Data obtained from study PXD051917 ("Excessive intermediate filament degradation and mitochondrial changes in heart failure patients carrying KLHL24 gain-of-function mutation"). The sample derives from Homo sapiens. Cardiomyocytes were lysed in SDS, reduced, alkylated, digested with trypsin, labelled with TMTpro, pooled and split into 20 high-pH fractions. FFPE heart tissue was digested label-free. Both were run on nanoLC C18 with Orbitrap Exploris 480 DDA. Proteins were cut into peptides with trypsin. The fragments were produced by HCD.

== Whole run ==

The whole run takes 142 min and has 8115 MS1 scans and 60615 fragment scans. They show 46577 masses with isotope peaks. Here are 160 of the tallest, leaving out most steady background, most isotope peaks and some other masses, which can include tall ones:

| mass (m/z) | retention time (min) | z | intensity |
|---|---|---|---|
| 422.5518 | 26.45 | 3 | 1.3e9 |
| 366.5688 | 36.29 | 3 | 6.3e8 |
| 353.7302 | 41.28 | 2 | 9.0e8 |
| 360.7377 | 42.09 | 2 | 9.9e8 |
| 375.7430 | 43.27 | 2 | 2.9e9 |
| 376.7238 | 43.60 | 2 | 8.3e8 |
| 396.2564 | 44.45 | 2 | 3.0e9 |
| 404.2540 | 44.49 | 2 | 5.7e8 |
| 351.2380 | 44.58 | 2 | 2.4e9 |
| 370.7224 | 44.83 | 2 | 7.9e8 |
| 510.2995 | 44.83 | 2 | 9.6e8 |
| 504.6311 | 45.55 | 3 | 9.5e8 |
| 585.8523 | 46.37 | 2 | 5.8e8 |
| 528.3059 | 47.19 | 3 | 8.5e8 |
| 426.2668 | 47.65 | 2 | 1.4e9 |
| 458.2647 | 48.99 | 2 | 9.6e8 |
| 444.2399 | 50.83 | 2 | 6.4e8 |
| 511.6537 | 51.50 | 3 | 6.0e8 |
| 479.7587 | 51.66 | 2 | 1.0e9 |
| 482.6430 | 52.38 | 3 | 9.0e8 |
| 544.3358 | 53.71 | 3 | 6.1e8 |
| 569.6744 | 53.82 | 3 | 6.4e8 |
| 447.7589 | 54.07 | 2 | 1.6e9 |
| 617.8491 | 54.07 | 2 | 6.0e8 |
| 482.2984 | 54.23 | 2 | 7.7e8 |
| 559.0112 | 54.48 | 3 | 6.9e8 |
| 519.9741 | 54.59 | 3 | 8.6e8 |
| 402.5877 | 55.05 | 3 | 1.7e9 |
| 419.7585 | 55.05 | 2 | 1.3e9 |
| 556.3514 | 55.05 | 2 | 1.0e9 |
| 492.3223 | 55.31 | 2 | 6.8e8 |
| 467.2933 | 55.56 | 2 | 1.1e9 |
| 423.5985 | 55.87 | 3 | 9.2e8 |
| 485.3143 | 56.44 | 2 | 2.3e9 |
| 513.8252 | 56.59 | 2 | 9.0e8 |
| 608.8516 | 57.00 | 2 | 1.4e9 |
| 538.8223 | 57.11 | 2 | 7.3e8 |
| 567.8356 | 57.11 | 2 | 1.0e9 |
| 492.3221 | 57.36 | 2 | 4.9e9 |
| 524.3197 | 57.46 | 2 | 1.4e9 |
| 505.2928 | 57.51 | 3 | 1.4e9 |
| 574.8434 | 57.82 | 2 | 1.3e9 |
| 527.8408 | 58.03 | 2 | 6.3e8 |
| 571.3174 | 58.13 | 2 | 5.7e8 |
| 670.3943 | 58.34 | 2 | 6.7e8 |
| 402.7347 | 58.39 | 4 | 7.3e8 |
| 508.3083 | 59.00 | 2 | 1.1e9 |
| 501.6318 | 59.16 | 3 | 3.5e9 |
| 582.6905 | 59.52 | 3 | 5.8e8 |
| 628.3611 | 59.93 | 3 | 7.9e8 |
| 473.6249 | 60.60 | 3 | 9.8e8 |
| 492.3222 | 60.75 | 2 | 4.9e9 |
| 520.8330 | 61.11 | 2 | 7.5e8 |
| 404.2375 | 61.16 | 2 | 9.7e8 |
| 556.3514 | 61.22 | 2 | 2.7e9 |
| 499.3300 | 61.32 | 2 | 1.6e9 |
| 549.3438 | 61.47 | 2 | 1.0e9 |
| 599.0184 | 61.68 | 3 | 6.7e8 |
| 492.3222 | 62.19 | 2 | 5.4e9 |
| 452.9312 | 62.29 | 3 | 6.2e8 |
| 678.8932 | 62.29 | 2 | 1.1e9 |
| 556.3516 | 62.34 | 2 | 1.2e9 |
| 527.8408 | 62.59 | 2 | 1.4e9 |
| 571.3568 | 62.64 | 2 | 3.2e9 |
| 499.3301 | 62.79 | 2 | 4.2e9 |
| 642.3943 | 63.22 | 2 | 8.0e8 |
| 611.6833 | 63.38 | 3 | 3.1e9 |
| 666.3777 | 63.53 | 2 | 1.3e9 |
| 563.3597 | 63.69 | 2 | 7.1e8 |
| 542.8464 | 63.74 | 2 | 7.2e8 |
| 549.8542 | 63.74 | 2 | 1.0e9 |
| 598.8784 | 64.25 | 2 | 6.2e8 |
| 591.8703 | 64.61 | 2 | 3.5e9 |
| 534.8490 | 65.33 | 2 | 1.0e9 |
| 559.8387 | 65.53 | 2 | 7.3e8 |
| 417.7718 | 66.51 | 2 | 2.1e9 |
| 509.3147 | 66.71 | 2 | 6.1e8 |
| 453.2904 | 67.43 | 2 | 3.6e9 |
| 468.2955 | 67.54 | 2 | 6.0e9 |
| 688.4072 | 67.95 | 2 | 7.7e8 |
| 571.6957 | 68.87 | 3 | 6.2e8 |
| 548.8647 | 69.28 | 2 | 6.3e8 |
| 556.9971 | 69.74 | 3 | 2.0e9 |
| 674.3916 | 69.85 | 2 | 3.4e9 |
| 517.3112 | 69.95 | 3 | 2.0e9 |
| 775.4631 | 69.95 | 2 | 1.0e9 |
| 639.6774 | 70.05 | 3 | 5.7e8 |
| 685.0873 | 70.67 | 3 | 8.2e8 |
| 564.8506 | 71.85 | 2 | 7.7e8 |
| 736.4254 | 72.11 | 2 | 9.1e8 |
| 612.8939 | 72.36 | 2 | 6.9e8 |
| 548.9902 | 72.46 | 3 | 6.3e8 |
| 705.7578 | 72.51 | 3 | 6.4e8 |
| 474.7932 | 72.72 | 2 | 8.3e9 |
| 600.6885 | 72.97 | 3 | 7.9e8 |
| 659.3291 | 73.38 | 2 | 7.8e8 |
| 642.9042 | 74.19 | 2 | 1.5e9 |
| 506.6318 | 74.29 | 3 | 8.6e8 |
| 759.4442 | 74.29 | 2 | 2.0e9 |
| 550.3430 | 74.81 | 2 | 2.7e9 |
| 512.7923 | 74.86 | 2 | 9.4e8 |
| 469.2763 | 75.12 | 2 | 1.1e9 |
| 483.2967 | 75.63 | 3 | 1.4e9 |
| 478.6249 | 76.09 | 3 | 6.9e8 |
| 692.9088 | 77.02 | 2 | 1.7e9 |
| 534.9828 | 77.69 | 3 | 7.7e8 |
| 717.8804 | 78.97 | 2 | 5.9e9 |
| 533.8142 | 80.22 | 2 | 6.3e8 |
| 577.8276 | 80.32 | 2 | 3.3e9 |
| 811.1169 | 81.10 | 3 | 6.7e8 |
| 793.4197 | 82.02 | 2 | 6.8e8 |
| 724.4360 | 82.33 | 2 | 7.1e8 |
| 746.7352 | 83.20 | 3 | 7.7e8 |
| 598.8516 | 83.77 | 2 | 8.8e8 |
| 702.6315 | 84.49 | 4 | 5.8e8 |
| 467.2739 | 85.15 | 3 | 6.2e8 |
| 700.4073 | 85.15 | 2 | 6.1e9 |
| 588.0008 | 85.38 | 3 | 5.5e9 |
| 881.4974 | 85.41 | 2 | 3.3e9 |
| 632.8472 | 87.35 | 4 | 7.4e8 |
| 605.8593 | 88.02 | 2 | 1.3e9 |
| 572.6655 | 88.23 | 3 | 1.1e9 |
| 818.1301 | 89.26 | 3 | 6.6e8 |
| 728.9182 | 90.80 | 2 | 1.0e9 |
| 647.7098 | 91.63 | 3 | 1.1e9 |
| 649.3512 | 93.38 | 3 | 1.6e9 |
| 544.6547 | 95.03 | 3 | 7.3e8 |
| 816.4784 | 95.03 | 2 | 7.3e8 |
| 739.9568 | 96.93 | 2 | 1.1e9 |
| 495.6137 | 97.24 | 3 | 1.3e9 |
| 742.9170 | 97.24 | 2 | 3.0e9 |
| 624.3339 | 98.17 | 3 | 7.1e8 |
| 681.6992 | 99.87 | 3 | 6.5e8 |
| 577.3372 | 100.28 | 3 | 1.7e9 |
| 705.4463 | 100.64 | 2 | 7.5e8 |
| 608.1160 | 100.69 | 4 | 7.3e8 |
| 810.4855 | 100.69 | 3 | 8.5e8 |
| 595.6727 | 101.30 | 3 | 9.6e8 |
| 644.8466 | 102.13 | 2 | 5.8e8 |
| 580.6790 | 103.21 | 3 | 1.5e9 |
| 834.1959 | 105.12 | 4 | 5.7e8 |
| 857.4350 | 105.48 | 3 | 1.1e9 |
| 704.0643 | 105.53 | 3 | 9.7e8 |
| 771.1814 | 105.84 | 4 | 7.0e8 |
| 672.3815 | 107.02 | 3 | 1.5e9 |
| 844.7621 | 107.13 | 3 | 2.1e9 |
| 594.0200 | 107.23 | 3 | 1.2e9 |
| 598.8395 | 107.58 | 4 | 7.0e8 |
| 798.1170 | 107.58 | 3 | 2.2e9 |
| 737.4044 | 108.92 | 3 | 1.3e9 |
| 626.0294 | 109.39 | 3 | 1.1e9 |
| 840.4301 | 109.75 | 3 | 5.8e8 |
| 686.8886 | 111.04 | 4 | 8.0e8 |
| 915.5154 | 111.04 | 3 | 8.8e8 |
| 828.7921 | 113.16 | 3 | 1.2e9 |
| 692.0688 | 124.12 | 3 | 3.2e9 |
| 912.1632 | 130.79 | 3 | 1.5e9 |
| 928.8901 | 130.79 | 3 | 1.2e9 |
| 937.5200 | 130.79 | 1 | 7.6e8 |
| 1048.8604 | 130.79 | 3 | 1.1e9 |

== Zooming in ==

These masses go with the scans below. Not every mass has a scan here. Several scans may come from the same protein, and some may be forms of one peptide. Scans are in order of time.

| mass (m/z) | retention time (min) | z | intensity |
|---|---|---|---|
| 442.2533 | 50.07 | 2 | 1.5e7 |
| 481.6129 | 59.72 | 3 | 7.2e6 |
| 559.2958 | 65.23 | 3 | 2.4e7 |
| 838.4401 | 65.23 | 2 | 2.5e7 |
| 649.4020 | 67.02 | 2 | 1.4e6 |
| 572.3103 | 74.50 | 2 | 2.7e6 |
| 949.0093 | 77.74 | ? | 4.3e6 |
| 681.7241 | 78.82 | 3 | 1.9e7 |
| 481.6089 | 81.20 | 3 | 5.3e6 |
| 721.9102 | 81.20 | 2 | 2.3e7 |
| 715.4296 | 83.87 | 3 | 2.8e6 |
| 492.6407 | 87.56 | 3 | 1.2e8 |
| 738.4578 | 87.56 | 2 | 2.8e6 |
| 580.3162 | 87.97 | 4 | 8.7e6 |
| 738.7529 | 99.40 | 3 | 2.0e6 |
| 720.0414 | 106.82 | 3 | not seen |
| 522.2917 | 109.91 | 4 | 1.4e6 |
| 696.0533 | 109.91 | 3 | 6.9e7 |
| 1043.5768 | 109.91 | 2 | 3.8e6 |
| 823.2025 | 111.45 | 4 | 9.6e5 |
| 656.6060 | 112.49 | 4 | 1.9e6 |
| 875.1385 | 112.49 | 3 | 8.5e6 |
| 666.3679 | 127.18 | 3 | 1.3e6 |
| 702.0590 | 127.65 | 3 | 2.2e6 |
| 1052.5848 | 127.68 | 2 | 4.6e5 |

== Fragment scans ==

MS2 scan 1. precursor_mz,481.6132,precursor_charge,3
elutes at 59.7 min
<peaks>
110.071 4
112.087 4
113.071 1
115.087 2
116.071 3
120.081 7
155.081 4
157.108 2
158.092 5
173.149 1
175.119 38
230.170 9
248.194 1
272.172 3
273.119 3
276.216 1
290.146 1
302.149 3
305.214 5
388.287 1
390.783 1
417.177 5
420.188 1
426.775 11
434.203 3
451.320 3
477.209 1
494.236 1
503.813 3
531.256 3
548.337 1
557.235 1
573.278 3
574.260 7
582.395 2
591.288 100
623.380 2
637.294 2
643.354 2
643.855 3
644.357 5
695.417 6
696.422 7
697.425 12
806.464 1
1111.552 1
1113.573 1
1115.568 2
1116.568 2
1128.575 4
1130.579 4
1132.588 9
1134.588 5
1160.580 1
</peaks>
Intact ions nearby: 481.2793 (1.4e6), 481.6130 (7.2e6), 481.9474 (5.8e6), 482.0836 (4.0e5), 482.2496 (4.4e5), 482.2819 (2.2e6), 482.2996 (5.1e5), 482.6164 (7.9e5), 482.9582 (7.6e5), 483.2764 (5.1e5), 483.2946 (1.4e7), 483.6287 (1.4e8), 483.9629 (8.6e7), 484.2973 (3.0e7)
Sequences that fit:
1) [+304.2071]-K[+304.2071]DPGFDR (high)
Interpreted peaks: {"591.288": "y5", "175.119": "y1", "426.775": "b2 2+", "574.260": "y5-NH3", "120.081": "Imm-F", "305.214": "cleaved tag", "417.177": "int DPGF", "158.092": "y1-NH3", "112.087": "Imm-R-NH3", "155.081": "int PG", "573.278": "y5-H2O", "503.813": "b4 2+", "273.119": "y2-NH3", "302.149": "int PGF", "157.108": "y1-H2O", "494.236": "y4", "290.146": "y2", "420.188": "y3-NH3", "477.209": "y4-NH3"}

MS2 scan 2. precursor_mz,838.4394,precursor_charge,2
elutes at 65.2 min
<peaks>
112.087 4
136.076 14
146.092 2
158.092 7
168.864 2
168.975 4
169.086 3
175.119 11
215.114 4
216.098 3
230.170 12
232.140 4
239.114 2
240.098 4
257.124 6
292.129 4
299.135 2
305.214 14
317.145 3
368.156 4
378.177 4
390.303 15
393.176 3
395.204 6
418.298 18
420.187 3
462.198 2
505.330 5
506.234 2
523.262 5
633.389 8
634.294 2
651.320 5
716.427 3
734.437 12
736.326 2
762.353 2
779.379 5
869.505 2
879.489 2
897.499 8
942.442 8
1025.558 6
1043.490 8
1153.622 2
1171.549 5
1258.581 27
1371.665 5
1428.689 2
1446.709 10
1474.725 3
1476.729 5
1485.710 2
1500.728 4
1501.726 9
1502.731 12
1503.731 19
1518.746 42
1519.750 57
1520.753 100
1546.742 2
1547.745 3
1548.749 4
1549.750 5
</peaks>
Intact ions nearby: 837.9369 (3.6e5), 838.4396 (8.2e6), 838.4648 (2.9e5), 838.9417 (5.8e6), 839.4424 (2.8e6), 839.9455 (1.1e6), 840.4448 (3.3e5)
Sequences that fit:
1) [+304.2071]-ISQTYQQQYGR (high)
Interpreted peaks: {"1258.581": "y10", "418.298": "b1", "390.303": "a1", "136.076": "Imm-Y", "305.214": "cleaved tag", "734.437": "b4", "175.119": "y1", "942.442": "y7", "633.389": "b3", "897.499": "b5", "1043.490": "y8", "158.092": "y1-NH3", "1025.558": "b6", "395.204": "y3", "779.379": "y6", "1171.549": "y9", "523.262": "y4", "651.320": "y5", "505.330": "b2", "232.140": "y2", "112.087": "Imm-R-NH3", "378.177": "y3-NH3", "215.114": "y2-NH3", "716.427": "b4-H2O", "317.145": "int SQT", "420.187": "int YQQ", "393.176": "int QTY", "299.135": "int SQT-H2O", "1153.622": "b7", "869.505": "a5", "634.294": "y5-NH3", "879.489": "b5-H2O", "762.353": "y6-NH3", "506.234": "y4-NH3"}

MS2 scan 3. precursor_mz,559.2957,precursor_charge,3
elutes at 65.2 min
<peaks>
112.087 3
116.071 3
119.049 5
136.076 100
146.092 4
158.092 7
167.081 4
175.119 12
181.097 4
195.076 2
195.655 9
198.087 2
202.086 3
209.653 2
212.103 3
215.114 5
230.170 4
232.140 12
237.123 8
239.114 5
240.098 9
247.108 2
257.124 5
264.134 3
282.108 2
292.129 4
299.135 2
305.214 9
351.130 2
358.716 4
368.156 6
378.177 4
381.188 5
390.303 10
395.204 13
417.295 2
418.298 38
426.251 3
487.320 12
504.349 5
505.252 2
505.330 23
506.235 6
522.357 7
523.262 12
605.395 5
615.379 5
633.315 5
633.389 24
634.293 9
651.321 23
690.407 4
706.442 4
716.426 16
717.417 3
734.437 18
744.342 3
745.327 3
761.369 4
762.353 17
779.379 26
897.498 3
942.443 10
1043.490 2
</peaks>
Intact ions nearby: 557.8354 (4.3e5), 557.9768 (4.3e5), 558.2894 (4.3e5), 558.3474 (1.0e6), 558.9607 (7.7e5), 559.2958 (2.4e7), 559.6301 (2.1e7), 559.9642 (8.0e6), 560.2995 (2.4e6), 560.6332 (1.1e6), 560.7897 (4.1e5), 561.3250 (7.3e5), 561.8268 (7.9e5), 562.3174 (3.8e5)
Same neutral mass as scan 2, in a different charge state and at about the same time. Recurring here: scan 2's y1, y2, y3, y4, y5, y6, y7 and y8.
Sequences that fit:
1) [+304.2071]-ISQTYQQQYGR (high)
Interpreted peaks: {"136.076": "Imm-Y", "418.298": "b1", "779.379": "y6", "633.389": "b3", "505.330": "b2", "651.321": "y5", "734.437": "b4", "762.353": "y6-NH3", "716.426": "b4-H2O", "395.204": "y3", "487.320": "b2-H2O", "523.262": "y4", "232.140": "y2", "175.119": "y1", "942.443": "y7", "390.303": "a1", "305.214": "cleaved tag", "634.293": "y5-NH3", "158.092": "y1-NH3", "506.235": "y4-NH3", "615.379": "b3-H2O", "257.124": "int QQ", "215.114": "y2-NH3", "605.395": "a3", "378.177": "y3-NH3", "292.129": "int YQ", "706.442": "a4", "717.417": "b4-NH3", "112.087": "Imm-R-NH3", "264.134": "int YQ-CO", "897.498": "b5", "1043.490": "y8", "505.252": "y4-H2O"}

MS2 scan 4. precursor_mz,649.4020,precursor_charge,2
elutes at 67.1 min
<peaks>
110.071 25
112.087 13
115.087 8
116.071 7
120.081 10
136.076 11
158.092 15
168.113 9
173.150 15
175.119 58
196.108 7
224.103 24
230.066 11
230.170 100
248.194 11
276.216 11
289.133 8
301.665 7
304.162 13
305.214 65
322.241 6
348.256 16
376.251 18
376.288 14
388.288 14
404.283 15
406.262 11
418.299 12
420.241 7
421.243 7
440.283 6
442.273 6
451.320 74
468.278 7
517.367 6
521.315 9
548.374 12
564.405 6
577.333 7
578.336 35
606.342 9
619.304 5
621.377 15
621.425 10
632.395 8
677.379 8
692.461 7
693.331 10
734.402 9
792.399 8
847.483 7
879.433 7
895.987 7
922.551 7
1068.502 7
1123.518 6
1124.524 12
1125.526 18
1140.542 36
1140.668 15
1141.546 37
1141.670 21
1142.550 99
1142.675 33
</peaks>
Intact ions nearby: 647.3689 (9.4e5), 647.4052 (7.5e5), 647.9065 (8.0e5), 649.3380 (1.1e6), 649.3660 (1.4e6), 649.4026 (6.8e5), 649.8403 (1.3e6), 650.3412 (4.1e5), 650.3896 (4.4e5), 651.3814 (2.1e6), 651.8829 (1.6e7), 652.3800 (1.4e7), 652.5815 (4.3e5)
Sequences that fit:
1) [+304.2071]-ATEAGLK[+304.2071] (fairly high)
Interpreted peaks: {"451.320": "y1", "305.214": "cleaved tag", "376.251": "b1", "348.256": "a1", "621.425": "y3", "606.342": "b3", "734.402": "b5", "677.379": "b4", "692.461": "y4", "847.483": "b6", "922.551": "y6", "564.405": "y2"}

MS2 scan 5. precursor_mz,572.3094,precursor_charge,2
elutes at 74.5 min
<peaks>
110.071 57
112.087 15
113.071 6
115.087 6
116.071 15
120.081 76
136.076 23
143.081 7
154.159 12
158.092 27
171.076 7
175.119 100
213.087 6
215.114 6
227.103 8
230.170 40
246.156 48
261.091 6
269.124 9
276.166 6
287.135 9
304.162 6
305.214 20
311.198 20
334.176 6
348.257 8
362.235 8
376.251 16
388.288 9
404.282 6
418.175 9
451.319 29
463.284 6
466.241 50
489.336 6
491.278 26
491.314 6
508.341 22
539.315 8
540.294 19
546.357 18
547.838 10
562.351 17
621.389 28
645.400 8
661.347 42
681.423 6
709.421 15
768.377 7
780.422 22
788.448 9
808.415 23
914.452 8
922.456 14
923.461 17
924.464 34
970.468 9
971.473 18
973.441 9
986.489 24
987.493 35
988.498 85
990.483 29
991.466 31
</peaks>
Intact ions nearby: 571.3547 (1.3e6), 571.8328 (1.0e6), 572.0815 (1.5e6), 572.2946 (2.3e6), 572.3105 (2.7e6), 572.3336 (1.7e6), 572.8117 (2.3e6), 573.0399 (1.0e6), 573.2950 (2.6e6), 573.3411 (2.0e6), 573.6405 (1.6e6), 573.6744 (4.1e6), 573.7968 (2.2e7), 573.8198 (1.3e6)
Sequences that fit:
1) [+304.2071]-ALGYMER (high)
Interpreted peaks: {"175.119": "y1", "158.092": "y1-NH3", "136.076": "Imm-Y", "305.214": "cleaved tag", "546.357": "b3", "376.251": "b1", "112.087": "Imm-R-NH3", "709.421": "b4", "418.175": "y3-NH3", "287.135": "y2-NH3", "348.257": "a1", "768.377": "y6", "304.162": "y2", "681.423": "a4", "489.336": "b2"}

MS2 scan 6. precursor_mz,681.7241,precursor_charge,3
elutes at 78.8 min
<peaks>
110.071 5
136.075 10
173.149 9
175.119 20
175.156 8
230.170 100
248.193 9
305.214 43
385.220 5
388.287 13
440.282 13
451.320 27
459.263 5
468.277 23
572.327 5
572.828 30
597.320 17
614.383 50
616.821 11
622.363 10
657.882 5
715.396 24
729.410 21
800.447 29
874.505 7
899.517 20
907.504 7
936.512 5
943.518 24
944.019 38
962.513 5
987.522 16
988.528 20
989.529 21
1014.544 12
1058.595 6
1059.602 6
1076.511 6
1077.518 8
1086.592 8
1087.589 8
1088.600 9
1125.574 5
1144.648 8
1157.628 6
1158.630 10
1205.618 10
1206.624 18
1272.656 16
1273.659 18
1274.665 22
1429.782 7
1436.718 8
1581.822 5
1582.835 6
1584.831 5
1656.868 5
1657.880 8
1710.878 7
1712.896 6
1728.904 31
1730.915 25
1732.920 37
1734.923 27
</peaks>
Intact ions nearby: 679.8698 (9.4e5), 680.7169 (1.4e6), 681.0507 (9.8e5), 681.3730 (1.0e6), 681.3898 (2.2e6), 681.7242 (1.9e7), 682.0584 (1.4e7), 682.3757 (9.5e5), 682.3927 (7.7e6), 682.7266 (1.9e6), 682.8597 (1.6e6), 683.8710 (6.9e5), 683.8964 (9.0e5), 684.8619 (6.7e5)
Sequences that fit:
1) [+304.2071]-YEK[+304.2071]DVADYK[+304.2071] (high)
Interpreted peaks: {"614.383": "y2", "305.214": "cleaved tag", "572.828": "b4 2+", "800.447": "y4", "451.320": "y1", "715.396": "b7 2+", "468.277": "b1", "729.410": "y3", "899.517": "y5", "597.320": "b2", "440.282": "a1", "1014.544": "y6", "622.363": "b5 2+", "136.075": "Imm-Y", "1144.648": "b4", "1429.782": "b7", "657.882": "b6 2+"}

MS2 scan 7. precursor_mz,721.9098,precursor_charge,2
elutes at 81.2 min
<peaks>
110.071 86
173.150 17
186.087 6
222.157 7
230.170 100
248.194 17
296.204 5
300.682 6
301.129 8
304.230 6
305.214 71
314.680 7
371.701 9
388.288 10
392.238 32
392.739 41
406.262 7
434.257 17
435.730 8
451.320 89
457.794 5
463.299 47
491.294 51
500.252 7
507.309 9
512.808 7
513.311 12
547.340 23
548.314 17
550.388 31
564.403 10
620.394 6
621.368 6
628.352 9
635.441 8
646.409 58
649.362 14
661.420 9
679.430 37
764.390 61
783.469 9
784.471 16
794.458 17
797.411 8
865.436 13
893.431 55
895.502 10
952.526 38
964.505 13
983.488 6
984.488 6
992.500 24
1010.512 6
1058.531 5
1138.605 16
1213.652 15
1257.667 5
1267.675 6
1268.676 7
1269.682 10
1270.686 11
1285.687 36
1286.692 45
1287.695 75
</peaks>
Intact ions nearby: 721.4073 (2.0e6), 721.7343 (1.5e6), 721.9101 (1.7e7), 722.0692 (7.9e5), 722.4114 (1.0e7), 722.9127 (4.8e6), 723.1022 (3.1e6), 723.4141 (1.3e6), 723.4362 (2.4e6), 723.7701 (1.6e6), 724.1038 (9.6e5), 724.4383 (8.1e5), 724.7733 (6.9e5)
Sequences that fit:
1) [+304.2071]-WGTDEVK[+304.2071] (high)
Interpreted peaks: {"451.320": "y1", "305.214": "cleaved tag", "764.390": "b4", "893.431": "b5", "491.294": "b1", "463.299": "a1", "952.526": "y6", "679.430": "y3", "550.388": "y2", "992.500": "b6", "548.314": "b2", "794.458": "y4", "649.362": "b3", "964.505": "a6", "865.436": "a5", "895.502": "y5", "661.420": "y3-H2O", "621.368": "a3"}

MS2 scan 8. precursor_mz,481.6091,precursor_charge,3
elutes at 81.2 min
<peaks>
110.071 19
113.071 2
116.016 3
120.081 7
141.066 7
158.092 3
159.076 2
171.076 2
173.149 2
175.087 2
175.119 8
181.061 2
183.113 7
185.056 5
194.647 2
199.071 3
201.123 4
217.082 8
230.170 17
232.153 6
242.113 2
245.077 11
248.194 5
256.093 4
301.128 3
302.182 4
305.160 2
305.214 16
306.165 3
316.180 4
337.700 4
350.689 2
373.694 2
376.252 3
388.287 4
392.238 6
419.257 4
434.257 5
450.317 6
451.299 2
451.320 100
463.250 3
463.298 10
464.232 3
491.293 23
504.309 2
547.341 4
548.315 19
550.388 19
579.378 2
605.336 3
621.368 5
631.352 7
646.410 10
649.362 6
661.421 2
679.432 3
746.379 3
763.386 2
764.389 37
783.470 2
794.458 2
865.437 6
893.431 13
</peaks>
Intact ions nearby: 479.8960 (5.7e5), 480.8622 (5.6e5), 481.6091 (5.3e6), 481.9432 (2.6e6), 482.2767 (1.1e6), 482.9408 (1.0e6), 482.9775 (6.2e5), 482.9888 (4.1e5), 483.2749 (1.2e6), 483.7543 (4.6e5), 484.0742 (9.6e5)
The same neutral mass as scan 7, at another charge and at about the same time. Shared peaks include that scan's b2, b3, b4, b5, y1, y2, y3 and y4.
Sequences that fit:
1) [+304.2071]-WGTDEVK[+304.2071] (high)
Interpreted peaks: {"451.320": "y1", "764.389": "b4", "491.293": "b1", "550.388": "y2", "548.315": "b2", "305.214": "cleaved tag", "893.431": "b5", "245.077": "int DE", "463.298": "a1", "217.082": "int TD", "631.352": "b3-H2O", "141.066": "int GT-H2O", "865.437": "a5", "649.362": "b3", "621.368": "a3", "679.432": "y3", "199.071": "int TD-H2O", "746.379": "b4-H2O", "661.421": "y3-H2O", "159.076": "int GT", "794.458": "y4"}

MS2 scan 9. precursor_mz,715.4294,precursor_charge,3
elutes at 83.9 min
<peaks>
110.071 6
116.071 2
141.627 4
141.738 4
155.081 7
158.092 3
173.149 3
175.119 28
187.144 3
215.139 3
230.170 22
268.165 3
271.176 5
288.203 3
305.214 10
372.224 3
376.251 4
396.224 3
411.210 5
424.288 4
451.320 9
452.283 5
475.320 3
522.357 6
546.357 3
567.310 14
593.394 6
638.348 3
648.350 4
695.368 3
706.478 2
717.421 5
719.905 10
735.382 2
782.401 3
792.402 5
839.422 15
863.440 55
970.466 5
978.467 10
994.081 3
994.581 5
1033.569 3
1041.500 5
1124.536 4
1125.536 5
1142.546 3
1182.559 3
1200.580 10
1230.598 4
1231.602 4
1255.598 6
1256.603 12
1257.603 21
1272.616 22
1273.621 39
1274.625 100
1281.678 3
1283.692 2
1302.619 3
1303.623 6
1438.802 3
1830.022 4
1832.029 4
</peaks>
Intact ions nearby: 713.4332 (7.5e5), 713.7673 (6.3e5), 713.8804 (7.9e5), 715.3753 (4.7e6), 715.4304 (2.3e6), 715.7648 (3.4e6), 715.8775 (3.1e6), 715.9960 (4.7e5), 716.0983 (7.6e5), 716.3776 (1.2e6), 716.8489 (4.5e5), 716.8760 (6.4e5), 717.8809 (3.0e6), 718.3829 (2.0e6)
Sequences that fit:
1) [+304.2071]-SK[+304.2071]QLEEDIAAK[+304.2071] (fairly high)
Interpreted peaks: {"305.214": "cleaved tag", "719.905": "b7 2+", "451.320": "y1", "522.357": "y2", "593.394": "y3", "1438.802": "b7", "706.478": "y4"}
Looks chimeric with: [+304.2071]-FDAGSGMATIR (2+, m/z 715.38): y1 175.119, y2 288.203, b2 567.310, b3 638.348, y6 648.350, b4 695.368, y7 735.382, b5 782.401, y8 792.402, b6 839.422, y9 863.440, b7 970.466, y10 978.467, b8 1041.500, b9 1142.546

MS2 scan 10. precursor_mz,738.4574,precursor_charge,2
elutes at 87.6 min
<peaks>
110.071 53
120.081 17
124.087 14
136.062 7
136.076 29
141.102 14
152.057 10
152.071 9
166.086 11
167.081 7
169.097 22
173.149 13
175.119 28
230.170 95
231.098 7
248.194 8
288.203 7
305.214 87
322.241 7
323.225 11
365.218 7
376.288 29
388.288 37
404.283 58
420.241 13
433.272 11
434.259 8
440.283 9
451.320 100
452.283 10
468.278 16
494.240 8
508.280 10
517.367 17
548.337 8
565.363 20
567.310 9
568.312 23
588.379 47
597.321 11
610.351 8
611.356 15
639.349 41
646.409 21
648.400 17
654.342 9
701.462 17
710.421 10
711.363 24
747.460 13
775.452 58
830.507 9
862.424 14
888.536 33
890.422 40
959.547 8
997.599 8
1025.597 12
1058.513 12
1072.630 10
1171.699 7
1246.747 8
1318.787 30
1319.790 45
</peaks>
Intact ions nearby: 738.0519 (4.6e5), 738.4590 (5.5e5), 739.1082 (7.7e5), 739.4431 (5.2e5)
Sequences that fit:
1) [+304.2071]-VLEELHK[+304.2071] (high)
Interpreted peaks: {"451.320": "y1", "305.214": "cleaved tag", "775.452": "b4", "404.283": "b1", "110.071": "Imm-H", "588.379": "y2", "888.536": "b5", "376.288": "a1", "646.409": "b3", "517.367": "b2", "701.462": "y3", "747.460": "a4", "1025.597": "b6", "1072.630": "y6", "830.507": "y4", "959.547": "y5", "997.599": "a6"}

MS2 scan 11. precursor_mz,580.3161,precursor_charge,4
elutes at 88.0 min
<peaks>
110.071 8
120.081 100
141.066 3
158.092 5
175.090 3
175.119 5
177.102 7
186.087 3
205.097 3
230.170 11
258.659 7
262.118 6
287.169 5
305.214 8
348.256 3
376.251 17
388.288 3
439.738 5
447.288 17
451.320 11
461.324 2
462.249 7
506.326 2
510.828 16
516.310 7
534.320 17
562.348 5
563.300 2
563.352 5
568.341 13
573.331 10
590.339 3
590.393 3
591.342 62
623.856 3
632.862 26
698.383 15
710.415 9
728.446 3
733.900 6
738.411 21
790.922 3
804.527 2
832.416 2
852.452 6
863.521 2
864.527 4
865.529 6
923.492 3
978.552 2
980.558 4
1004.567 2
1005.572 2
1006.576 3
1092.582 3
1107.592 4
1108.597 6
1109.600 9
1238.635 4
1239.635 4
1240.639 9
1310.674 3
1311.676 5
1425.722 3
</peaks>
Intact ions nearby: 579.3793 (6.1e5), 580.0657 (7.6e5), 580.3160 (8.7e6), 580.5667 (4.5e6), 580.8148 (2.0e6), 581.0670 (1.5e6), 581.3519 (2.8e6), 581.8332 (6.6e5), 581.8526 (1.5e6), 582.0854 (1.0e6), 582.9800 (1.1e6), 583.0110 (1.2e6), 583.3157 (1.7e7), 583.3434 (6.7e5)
Sequences that fit:
1) [+304.2071]-AASGFNAMEDAQTLRK[+304.2071] (high)
Interpreted peaks: {"120.081": "Imm-F", "591.342": "b4", "632.862": "y8 2+", "738.411": "b5", "447.288": "b2", "534.320": "b3", "376.251": "b1", "510.828": "y6 2+", "698.383": "y9 2+", "568.341": "y7 2+", "451.320": "y1", "573.331": "b4-H2O", "710.415": "a5", "305.214": "cleaved tag", "516.310": "b3-H2O", "177.102": "int GF-CO", "733.900": "y10 2+", "852.452": "b6", "262.118": "int FN", "158.092": "int NA-CO", "186.087": "int NA", "623.856": "y8-H2O 2+", "923.492": "b7", "348.256": "a1", "790.922": "y11 2+", "590.393": "y2-NH3", "205.097": "int GF", "506.326": "a3", "804.527": "y4-NH3"}

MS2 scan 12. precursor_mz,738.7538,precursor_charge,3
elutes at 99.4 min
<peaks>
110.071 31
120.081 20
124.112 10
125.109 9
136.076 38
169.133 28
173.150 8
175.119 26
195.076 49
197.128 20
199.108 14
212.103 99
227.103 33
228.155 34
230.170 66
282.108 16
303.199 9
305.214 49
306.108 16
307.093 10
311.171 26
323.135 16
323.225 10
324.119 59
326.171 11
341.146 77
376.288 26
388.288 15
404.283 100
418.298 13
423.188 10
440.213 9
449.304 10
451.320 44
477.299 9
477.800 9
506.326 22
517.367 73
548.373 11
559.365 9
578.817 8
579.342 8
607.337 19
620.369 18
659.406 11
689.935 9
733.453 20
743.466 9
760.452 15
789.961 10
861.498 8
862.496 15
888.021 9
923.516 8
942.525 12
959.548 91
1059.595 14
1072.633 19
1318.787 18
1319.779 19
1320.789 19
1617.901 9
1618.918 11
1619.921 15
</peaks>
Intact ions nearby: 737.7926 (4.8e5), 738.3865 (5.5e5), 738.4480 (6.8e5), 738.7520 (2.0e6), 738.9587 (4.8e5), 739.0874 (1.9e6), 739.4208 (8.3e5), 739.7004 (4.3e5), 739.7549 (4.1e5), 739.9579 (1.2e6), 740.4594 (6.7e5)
Sequences that fit:
1) NPEVPVNFAEFSK[+304.2071]K[+304.2071] (high)
Interpreted peaks: {"212.103": "b2", "341.146": "b3", "324.119": "b3-NH3", "305.214": "cleaved tag", "195.076": "b2-NH3", "451.320": "y1", "311.171": "int PVN", "120.081": "Imm-F", "323.135": "b3-H2O", "659.406": "y6 2+", "326.171": "int PEV", "789.961": "y8 2+", "423.188": "b4-NH3", "559.365": "y4 2+", "440.213": "b4", "888.021": "y10 2+"}

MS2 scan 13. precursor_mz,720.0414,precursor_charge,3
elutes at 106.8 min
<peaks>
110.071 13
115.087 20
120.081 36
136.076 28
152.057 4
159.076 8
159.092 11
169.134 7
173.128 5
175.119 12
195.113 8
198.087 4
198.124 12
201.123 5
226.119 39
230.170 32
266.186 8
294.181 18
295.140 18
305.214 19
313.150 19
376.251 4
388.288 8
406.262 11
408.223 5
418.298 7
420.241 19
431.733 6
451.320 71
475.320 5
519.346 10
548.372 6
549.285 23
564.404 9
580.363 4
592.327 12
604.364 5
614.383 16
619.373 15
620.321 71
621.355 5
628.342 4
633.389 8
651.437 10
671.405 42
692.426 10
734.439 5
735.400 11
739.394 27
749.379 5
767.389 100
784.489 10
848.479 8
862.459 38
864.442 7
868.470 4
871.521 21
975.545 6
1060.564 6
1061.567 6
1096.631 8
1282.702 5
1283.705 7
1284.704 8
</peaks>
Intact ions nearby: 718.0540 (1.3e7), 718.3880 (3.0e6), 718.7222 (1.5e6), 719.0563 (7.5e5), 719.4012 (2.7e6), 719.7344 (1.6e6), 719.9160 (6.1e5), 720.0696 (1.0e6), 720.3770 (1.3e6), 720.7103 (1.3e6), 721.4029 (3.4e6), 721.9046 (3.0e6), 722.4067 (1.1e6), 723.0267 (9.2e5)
Sequences that fit:
1) [+304.2071]-LGEMWNNLNDSEK[+304.2071] (fairly high)
Interpreted peaks: {"451.320": "y1", "305.214": "cleaved tag", "735.400": "b4", "159.092": "Imm-W", "418.298": "b1", "604.364": "b3", "475.320": "b2", "580.363": "y2"}
Looks chimeric with: [+304.2071]-DEAFPPVPQSLGYK[+304.2071] (3+, m/z 719.40): b2 549.285, y2 614.383, b3 620.321, y3 671.405, b4 767.389, y4 784.489, b5 864.442, y5 871.521, b7 1060.564, y7 1096.631

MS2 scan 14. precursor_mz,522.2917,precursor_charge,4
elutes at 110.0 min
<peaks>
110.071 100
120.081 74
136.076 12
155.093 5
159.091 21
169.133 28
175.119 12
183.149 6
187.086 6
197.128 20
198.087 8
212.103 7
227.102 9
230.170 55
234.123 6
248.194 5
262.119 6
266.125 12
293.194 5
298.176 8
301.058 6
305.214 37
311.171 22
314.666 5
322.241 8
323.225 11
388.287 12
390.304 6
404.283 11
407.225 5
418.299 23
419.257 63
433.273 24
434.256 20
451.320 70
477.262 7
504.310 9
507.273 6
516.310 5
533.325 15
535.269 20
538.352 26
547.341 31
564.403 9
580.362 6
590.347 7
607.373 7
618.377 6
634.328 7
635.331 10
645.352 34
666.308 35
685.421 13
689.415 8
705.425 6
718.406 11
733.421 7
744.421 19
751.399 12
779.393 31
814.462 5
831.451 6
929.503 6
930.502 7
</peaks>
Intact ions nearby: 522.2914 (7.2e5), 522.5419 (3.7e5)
Sequences that fit:
1) [+304.2071]-NPEVPVNFAEFSK[+304.2071] (high)
Interpreted peaks: {"120.081": "Imm-F", "451.320": "y1", "419.257": "b1", "305.214": "cleaved tag", "645.352": "b3", "538.352": "y2", "311.171": "int PVN", "744.421": "b4", "685.421": "y3", "814.462": "y4", "516.310": "b2"}

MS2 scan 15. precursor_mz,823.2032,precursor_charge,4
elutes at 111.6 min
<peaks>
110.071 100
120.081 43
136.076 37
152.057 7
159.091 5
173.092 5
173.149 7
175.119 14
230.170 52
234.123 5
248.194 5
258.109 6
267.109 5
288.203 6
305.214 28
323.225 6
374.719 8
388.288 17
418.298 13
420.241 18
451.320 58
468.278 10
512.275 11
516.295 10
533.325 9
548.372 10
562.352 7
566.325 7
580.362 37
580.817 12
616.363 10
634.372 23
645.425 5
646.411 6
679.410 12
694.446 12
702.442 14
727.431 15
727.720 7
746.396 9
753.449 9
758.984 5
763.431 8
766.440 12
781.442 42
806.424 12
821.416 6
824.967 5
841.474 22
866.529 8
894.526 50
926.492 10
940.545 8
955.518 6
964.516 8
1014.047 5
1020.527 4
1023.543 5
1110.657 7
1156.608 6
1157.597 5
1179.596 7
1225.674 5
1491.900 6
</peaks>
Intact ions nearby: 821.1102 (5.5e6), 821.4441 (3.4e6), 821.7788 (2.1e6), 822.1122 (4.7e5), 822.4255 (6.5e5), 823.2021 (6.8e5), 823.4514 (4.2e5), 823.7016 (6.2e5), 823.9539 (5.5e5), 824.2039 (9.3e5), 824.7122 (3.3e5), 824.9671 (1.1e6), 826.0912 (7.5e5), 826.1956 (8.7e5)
Sequences that fit:
1) [+304.2071]-DLTFLHEGNDSK[+304.2071]VDGLVNFEK[+304.2071] (high)
Interpreted peaks: {"110.071": "Imm-H", "451.320": "y1", "894.526": "b5", "120.081": "Imm-F", "781.442": "b4", "580.362": "y2", "305.214": "cleaved tag", "634.372": "b3", "841.474": "y4", "420.241": "b1", "727.431": "y3", "580.817": "b7 2+", "616.363": "b3-H2O", "516.295": "b6 2+", "533.325": "b2", "746.396": "b15 3+", "753.449": "a4", "940.545": "y5", "763.431": "b4-H2O", "866.529": "a5", "1110.657": "y7", "562.352": "y2-H2O", "1225.674": "y8", "267.109": "int HE"}

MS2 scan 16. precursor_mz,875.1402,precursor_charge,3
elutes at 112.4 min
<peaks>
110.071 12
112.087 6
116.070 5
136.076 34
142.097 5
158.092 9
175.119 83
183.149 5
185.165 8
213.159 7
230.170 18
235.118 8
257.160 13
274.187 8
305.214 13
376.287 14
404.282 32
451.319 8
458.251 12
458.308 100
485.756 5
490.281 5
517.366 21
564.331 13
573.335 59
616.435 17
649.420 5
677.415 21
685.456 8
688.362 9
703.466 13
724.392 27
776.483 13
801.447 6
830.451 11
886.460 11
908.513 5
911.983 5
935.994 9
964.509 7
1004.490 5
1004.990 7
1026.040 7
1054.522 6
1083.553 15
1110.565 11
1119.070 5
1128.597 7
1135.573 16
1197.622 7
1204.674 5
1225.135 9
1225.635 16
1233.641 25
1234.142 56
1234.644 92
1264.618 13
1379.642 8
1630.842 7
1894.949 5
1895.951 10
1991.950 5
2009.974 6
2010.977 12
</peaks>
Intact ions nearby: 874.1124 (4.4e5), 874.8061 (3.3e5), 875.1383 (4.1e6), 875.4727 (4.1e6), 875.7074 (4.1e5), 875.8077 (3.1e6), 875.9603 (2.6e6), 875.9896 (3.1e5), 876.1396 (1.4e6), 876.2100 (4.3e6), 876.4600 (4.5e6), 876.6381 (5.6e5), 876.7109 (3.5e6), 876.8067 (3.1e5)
Sequences that fit:
1) [+304.2071]-VLVSLSAGGRDEGNYLDDALVR (high)
Interpreted peaks: {"458.308": "y4", "175.119": "y1", "573.335": "y5", "136.076": "Imm-Y", "404.282": "b1", "517.366": "b2", "616.435": "b3", "1135.573": "y10", "1083.553": "b18 2+", "376.287": "a1", "1264.618": "y11", "305.214": "cleaved tag", "257.160": "y2-NH3", "703.466": "b4", "1110.565": "y21 2+", "830.451": "b14 2+", "158.092": "y1-NH3", "688.362": "y6", "185.165": "int LV-CO", "1379.642": "y12", "685.456": "b4-H2O", "274.187": "y2", "964.509": "y8", "1026.040": "b17 2+", "1004.990": "y19 2+ isotope", "213.159": "int LV", "112.087": "Imm-R-NH3", "801.447": "y7", "911.983": "b15 2+", "1119.070": "b19 2+", "1004.490": "y19 2+"}
Looks chimeric with: [+304.2071]-TTGIVLDSGDGVTHNVPIYEGYALPHAIMR (4+, m/z 875.96): y4 490.281, b3 564.331, b4 677.415, y6 724.392, b5 776.483, y8 908.513, y10 1128.597, y14 1630.842

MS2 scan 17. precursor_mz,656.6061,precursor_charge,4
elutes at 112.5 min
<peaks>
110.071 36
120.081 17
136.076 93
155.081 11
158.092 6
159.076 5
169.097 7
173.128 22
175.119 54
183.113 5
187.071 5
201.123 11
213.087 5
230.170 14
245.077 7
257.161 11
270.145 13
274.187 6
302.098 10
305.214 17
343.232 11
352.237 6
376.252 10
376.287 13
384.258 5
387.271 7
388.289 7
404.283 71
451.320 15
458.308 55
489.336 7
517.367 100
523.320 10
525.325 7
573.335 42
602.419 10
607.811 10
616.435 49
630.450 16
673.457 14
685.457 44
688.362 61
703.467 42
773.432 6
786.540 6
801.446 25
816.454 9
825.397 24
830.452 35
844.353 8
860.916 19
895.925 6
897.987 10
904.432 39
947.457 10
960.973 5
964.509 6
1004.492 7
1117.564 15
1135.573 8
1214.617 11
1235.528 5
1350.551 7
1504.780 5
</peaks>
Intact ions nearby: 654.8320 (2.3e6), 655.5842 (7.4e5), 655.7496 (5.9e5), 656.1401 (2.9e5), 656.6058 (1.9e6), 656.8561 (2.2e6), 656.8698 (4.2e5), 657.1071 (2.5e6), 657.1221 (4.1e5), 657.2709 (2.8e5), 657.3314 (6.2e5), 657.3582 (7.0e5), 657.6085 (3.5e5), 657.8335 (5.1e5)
Same neutral mass as scan 16, in a different charge state and at about the same time. Shared peaks include scan 16's y2, y4, y5, y6, y7, y8, y10 and y19 2+.
Sequences that fit:
1) [+304.2071]-VLVSLSAGGRDEGNYLDDALVR (high)
Interpreted peaks: {"517.367": "b2", "136.076": "Imm-Y", "404.283": "b1", "688.362": "y6", "458.308": "y4", "175.119": "y1", "616.435": "b3", "685.457": "b4-H2O", "573.335": "y5", "703.467": "b4", "904.432": "y17 2+", "830.452": "b14 2+", "801.446": "y7", "825.397": "y15 2+", "173.128": "int SL-CO", "860.916": "y16 2+", "305.214": "cleaved tag", "1117.564": "y10-H2O", "376.287": "a1", "201.123": "int SL", "257.161": "y2-NH3", "302.098": "int DEG", "1135.573": "y10", "1004.492": "y19 2+", "245.077": "int DE", "387.271": "y3", "895.925": "y17-NH3 2+", "158.092": "y1-NH3", "274.187": "y2", "964.509": "y8", "773.432": "b13 2+", "183.113": "int SL-H2O", "159.076": "int SA", "960.973": "y18 2+", "187.071": "int EG"}

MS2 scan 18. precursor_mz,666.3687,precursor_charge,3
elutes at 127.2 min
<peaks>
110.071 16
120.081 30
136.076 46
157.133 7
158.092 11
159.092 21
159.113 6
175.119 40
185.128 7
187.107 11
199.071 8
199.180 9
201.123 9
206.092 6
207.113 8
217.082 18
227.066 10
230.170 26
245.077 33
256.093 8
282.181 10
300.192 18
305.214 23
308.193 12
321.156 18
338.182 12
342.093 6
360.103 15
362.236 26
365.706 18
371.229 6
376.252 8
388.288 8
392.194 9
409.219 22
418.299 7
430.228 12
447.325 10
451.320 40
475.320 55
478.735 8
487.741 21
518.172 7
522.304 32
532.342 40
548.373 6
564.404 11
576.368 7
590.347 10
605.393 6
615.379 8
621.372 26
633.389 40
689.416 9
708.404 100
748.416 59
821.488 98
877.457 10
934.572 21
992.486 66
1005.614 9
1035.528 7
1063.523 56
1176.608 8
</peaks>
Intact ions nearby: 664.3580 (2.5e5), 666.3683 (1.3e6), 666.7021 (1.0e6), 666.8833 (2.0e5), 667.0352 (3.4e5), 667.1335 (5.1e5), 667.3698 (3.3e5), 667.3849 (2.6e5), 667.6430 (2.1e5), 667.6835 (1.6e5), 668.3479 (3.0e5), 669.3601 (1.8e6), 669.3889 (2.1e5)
Sequences that fit:
1) [+304.2071]-GLGTDEDAIISVLAYR (high)
Interpreted peaks: {"708.404": "y6", "821.488": "y7", "992.486": "b7", "748.416": "b5", "1063.523": "b8", "475.320": "b2", "136.076": "Imm-Y", "633.389": "b4", "532.342": "b3", "175.119": "y1", "245.077": "int DE", "522.304": "y4", "621.372": "y5", "362.236": "b1", "305.214": "cleaved tag", "409.219": "y3", "934.572": "y8", "300.192": "int ISV", "321.156": "y2-NH3", "217.082": "int TD", "360.103": "int DED", "338.182": "y2", "187.107": "int SV", "158.092": "y1-NH3", "447.325": "a2", "227.066": "int DE-H2O", "282.181": "int ISV-H2O", "877.457": "b6", "201.123": "int IS", "392.194": "y3-NH3", "1005.614": "y9", "199.071": "int TD-H2O", "1176.608": "b9", "615.379": "b4-H2O", "157.133": "int AI-CO", "1035.528": "a8", "185.128": "int AI", "371.229": "int SVLA", "342.093": "int DED-H2O", "159.113": "int SV-CO", "605.393": "a4"}

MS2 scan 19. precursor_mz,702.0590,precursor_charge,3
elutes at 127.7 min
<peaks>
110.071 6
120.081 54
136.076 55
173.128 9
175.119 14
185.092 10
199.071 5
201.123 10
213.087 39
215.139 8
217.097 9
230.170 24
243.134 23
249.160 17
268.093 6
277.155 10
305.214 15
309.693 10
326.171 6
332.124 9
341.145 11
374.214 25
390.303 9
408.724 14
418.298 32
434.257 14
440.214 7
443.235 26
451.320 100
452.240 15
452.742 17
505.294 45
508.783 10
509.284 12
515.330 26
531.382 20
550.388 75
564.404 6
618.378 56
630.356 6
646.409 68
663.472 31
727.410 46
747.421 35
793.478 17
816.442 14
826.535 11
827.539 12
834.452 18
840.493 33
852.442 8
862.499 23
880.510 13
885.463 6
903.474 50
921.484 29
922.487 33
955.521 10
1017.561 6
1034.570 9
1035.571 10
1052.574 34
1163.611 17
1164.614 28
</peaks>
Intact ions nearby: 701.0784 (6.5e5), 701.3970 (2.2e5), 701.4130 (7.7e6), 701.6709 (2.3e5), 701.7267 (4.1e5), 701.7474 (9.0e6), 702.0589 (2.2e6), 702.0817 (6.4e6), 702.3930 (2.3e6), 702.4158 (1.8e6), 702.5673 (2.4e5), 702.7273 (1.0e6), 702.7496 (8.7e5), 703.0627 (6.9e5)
Sequences that fit:
1) [+304.2071]-ILDFSATPDLPDQVLR (high)
Interpreted peaks: {"646.409": "b3", "120.081": "Imm-F", "727.410": "y6", "840.493": "y7", "418.298": "b1", "515.330": "y4", "862.499": "b5-H2O", "531.382": "b2", "793.478": "b4", "305.214": "cleaved tag", "175.119": "y1", "880.510": "b5", "341.145": "int PDQ", "955.521": "y8", "390.303": "a1", "440.214": "int PDQV", "630.356": "y5", "326.171": "int PDL"}
Looks chimeric with: [+304.2071]-EALESSLELYLVK[+304.2071] (3+, m/z 701.41): y1 451.320, b2 505.294, y2 550.388, b3 618.378, y3 663.472, b4 747.421, y4 826.535, b5 834.452, b6 921.484, b7 1034.570, b8 1163.611

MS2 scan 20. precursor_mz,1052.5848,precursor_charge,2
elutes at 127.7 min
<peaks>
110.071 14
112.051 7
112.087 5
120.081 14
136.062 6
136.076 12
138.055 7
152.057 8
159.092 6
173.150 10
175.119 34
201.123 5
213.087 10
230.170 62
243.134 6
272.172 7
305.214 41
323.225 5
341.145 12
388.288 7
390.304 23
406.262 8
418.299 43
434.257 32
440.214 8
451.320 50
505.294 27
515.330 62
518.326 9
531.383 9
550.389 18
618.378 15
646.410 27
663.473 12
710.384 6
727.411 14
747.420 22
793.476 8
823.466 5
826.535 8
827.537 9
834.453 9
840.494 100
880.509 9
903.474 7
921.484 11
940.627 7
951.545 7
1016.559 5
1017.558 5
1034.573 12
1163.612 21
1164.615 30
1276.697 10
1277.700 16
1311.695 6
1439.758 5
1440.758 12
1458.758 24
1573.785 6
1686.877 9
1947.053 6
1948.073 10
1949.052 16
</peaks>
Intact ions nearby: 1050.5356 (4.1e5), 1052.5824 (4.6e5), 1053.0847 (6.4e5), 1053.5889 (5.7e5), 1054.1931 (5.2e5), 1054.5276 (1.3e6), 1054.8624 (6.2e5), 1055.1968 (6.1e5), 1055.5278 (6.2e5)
Same neutral mass as scan 19, in a different charge state and at about the same time. Recurring here: scan 19's b2, b3, b4, b5, y1, y4, y6 and y7.
Sequences that fit:
1) [+304.2071]-ILDFSATPDLPDQVLR (high)
Interpreted peaks: {"840.494": "y7", "515.330": "y4", "418.299": "b1", "305.214": "cleaved tag", "175.119": "y1", "646.410": "b3", "1458.758": "y13", "390.304": "a1", "120.081": "Imm-F", "727.411": "y6", "1440.758": "y13-H2O", "341.145": "int PDQ", "213.087": "int PD", "531.383": "b2", "1686.877": "y15", "880.509": "b5", "793.476": "b4", "440.214": "int PDQV", "951.545": "b6", "1311.695": "y12", "710.384": "y6-NH3", "1573.785": "y14", "823.466": "y7-NH3", "112.087": "Imm-R-NH3"}
Looks chimeric with: [+304.2071]-EALESSLELYLVK[+304.2071] (2+, m/z 1051.62): y1 451.320, b2 505.294, y2 550.389, b3 618.378, y3 663.473, b4 747.420, y4 826.535, b5 834.453, b6 921.484, b7 1034.573, b8 1163.612, b9 1276.697, b10 1439.758

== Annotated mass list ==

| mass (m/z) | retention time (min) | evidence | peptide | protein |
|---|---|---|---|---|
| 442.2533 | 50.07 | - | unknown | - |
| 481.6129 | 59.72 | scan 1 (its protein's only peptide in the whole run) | [+304.2071]-K[+304.2071]DPGFDR | PI4K2A (rests on one peptide) |
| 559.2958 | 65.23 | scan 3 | [+304.2071]-ISQTYQQQYGR | ANXA4 |
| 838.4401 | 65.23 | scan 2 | [+304.2071]-ISQTYQQQYGR | ANXA4 |
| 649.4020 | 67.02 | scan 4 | [+304.2071]-ATEAGLK[+304.2071] | RAPGEF2 |
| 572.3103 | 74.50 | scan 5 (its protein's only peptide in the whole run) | [+304.2071]-ALGYMER | GTF3C3 (rests on one peptide) |
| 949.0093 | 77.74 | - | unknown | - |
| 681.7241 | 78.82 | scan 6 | [+304.2071]-YEK[+304.2071]DVADYK[+304.2071] | HMGB3 |
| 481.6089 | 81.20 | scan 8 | [+304.2071]-WGTDEVK[+304.2071] | ANXA4 |
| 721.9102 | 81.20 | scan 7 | [+304.2071]-WGTDEVK[+304.2071] | ANXA4 |
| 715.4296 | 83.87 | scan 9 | [+304.2071]-SK[+304.2071]QLEEDIAAK[+304.2071] | TPM1 |
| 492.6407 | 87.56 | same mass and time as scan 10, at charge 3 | [+304.2071]-VLEELHK[+304.2071] | TPM1 |
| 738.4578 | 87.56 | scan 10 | [+304.2071]-VLEELHK[+304.2071] | TPM1 |
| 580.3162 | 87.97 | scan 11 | [+304.2071]-AASGFNAMEDAQTLRK[+304.2071] | ANXA4 |
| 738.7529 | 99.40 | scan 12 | NPEVPVNFAEFSK[+304.2071]K[+304.2071] | HMGB3 |
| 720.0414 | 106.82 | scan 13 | [+304.2071]-LGEMWNNLNDSEK[+304.2071] | HMGB3 |
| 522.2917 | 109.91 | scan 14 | [+304.2071]-NPEVPVNFAEFSK[+304.2071] | HMGB3 |
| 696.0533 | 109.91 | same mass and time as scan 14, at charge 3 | [+304.2071]-NPEVPVNFAEFSK[+304.2071] | HMGB3 |
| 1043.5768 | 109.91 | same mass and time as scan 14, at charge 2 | [+304.2071]-NPEVPVNFAEFSK[+304.2071] | HMGB3 |
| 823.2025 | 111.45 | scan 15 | [+304.2071]-DLTFLHEGNDSK[+304.2071]VDGLVNFEK[+304.2071] | RAPGEF2 |
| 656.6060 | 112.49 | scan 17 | [+304.2071]-VLVSLSAGGRDEGNYLDDALVR | ANXA4 |
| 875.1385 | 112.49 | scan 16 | [+304.2071]-VLVSLSAGGRDEGNYLDDALVR | ANXA4 |
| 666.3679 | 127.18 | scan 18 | [+304.2071]-GLGTDEDAIISVLAYR | ANXA4 |
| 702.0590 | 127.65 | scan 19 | [+304.2071]-ILDFSATPDLPDQVLR | RAPGEF2 |
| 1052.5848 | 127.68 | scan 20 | [+304.2071]-ILDFSATPDLPDQVLR | RAPGEF2 |

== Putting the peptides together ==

- Scans 2, 3, 7, 8, 11, 16, 17 and 18: 5 peptides of Annexin A4 (ANXA4, P09525). These scans cover residues 10-25, 29-44, 124-134, 151-172 and 186-192 of its 319 residues.
- Scans 4, 15, 19 and 20: 3 peptides of Rap guanine nucleotide exchange factor 2 (RAPGEF2, Q9Y4G8). These scans cover residues 422-428, 596-611 and 876-896 of its 1499 residues.
- Scans 6, 12, 13 and 14: 4 peptides of High mobility group protein B3 (HMGB3, O15347). These scans cover residues 31-44, 127-139 and 153-161 of its 200 residues.
- Scans 9 and 10: 2 peptides of Isoform 6 of Tropomyosin alpha-1 chain (TPM1, P09493-6). These scans cover residues 36-46 and 60-66 of its 284 residues.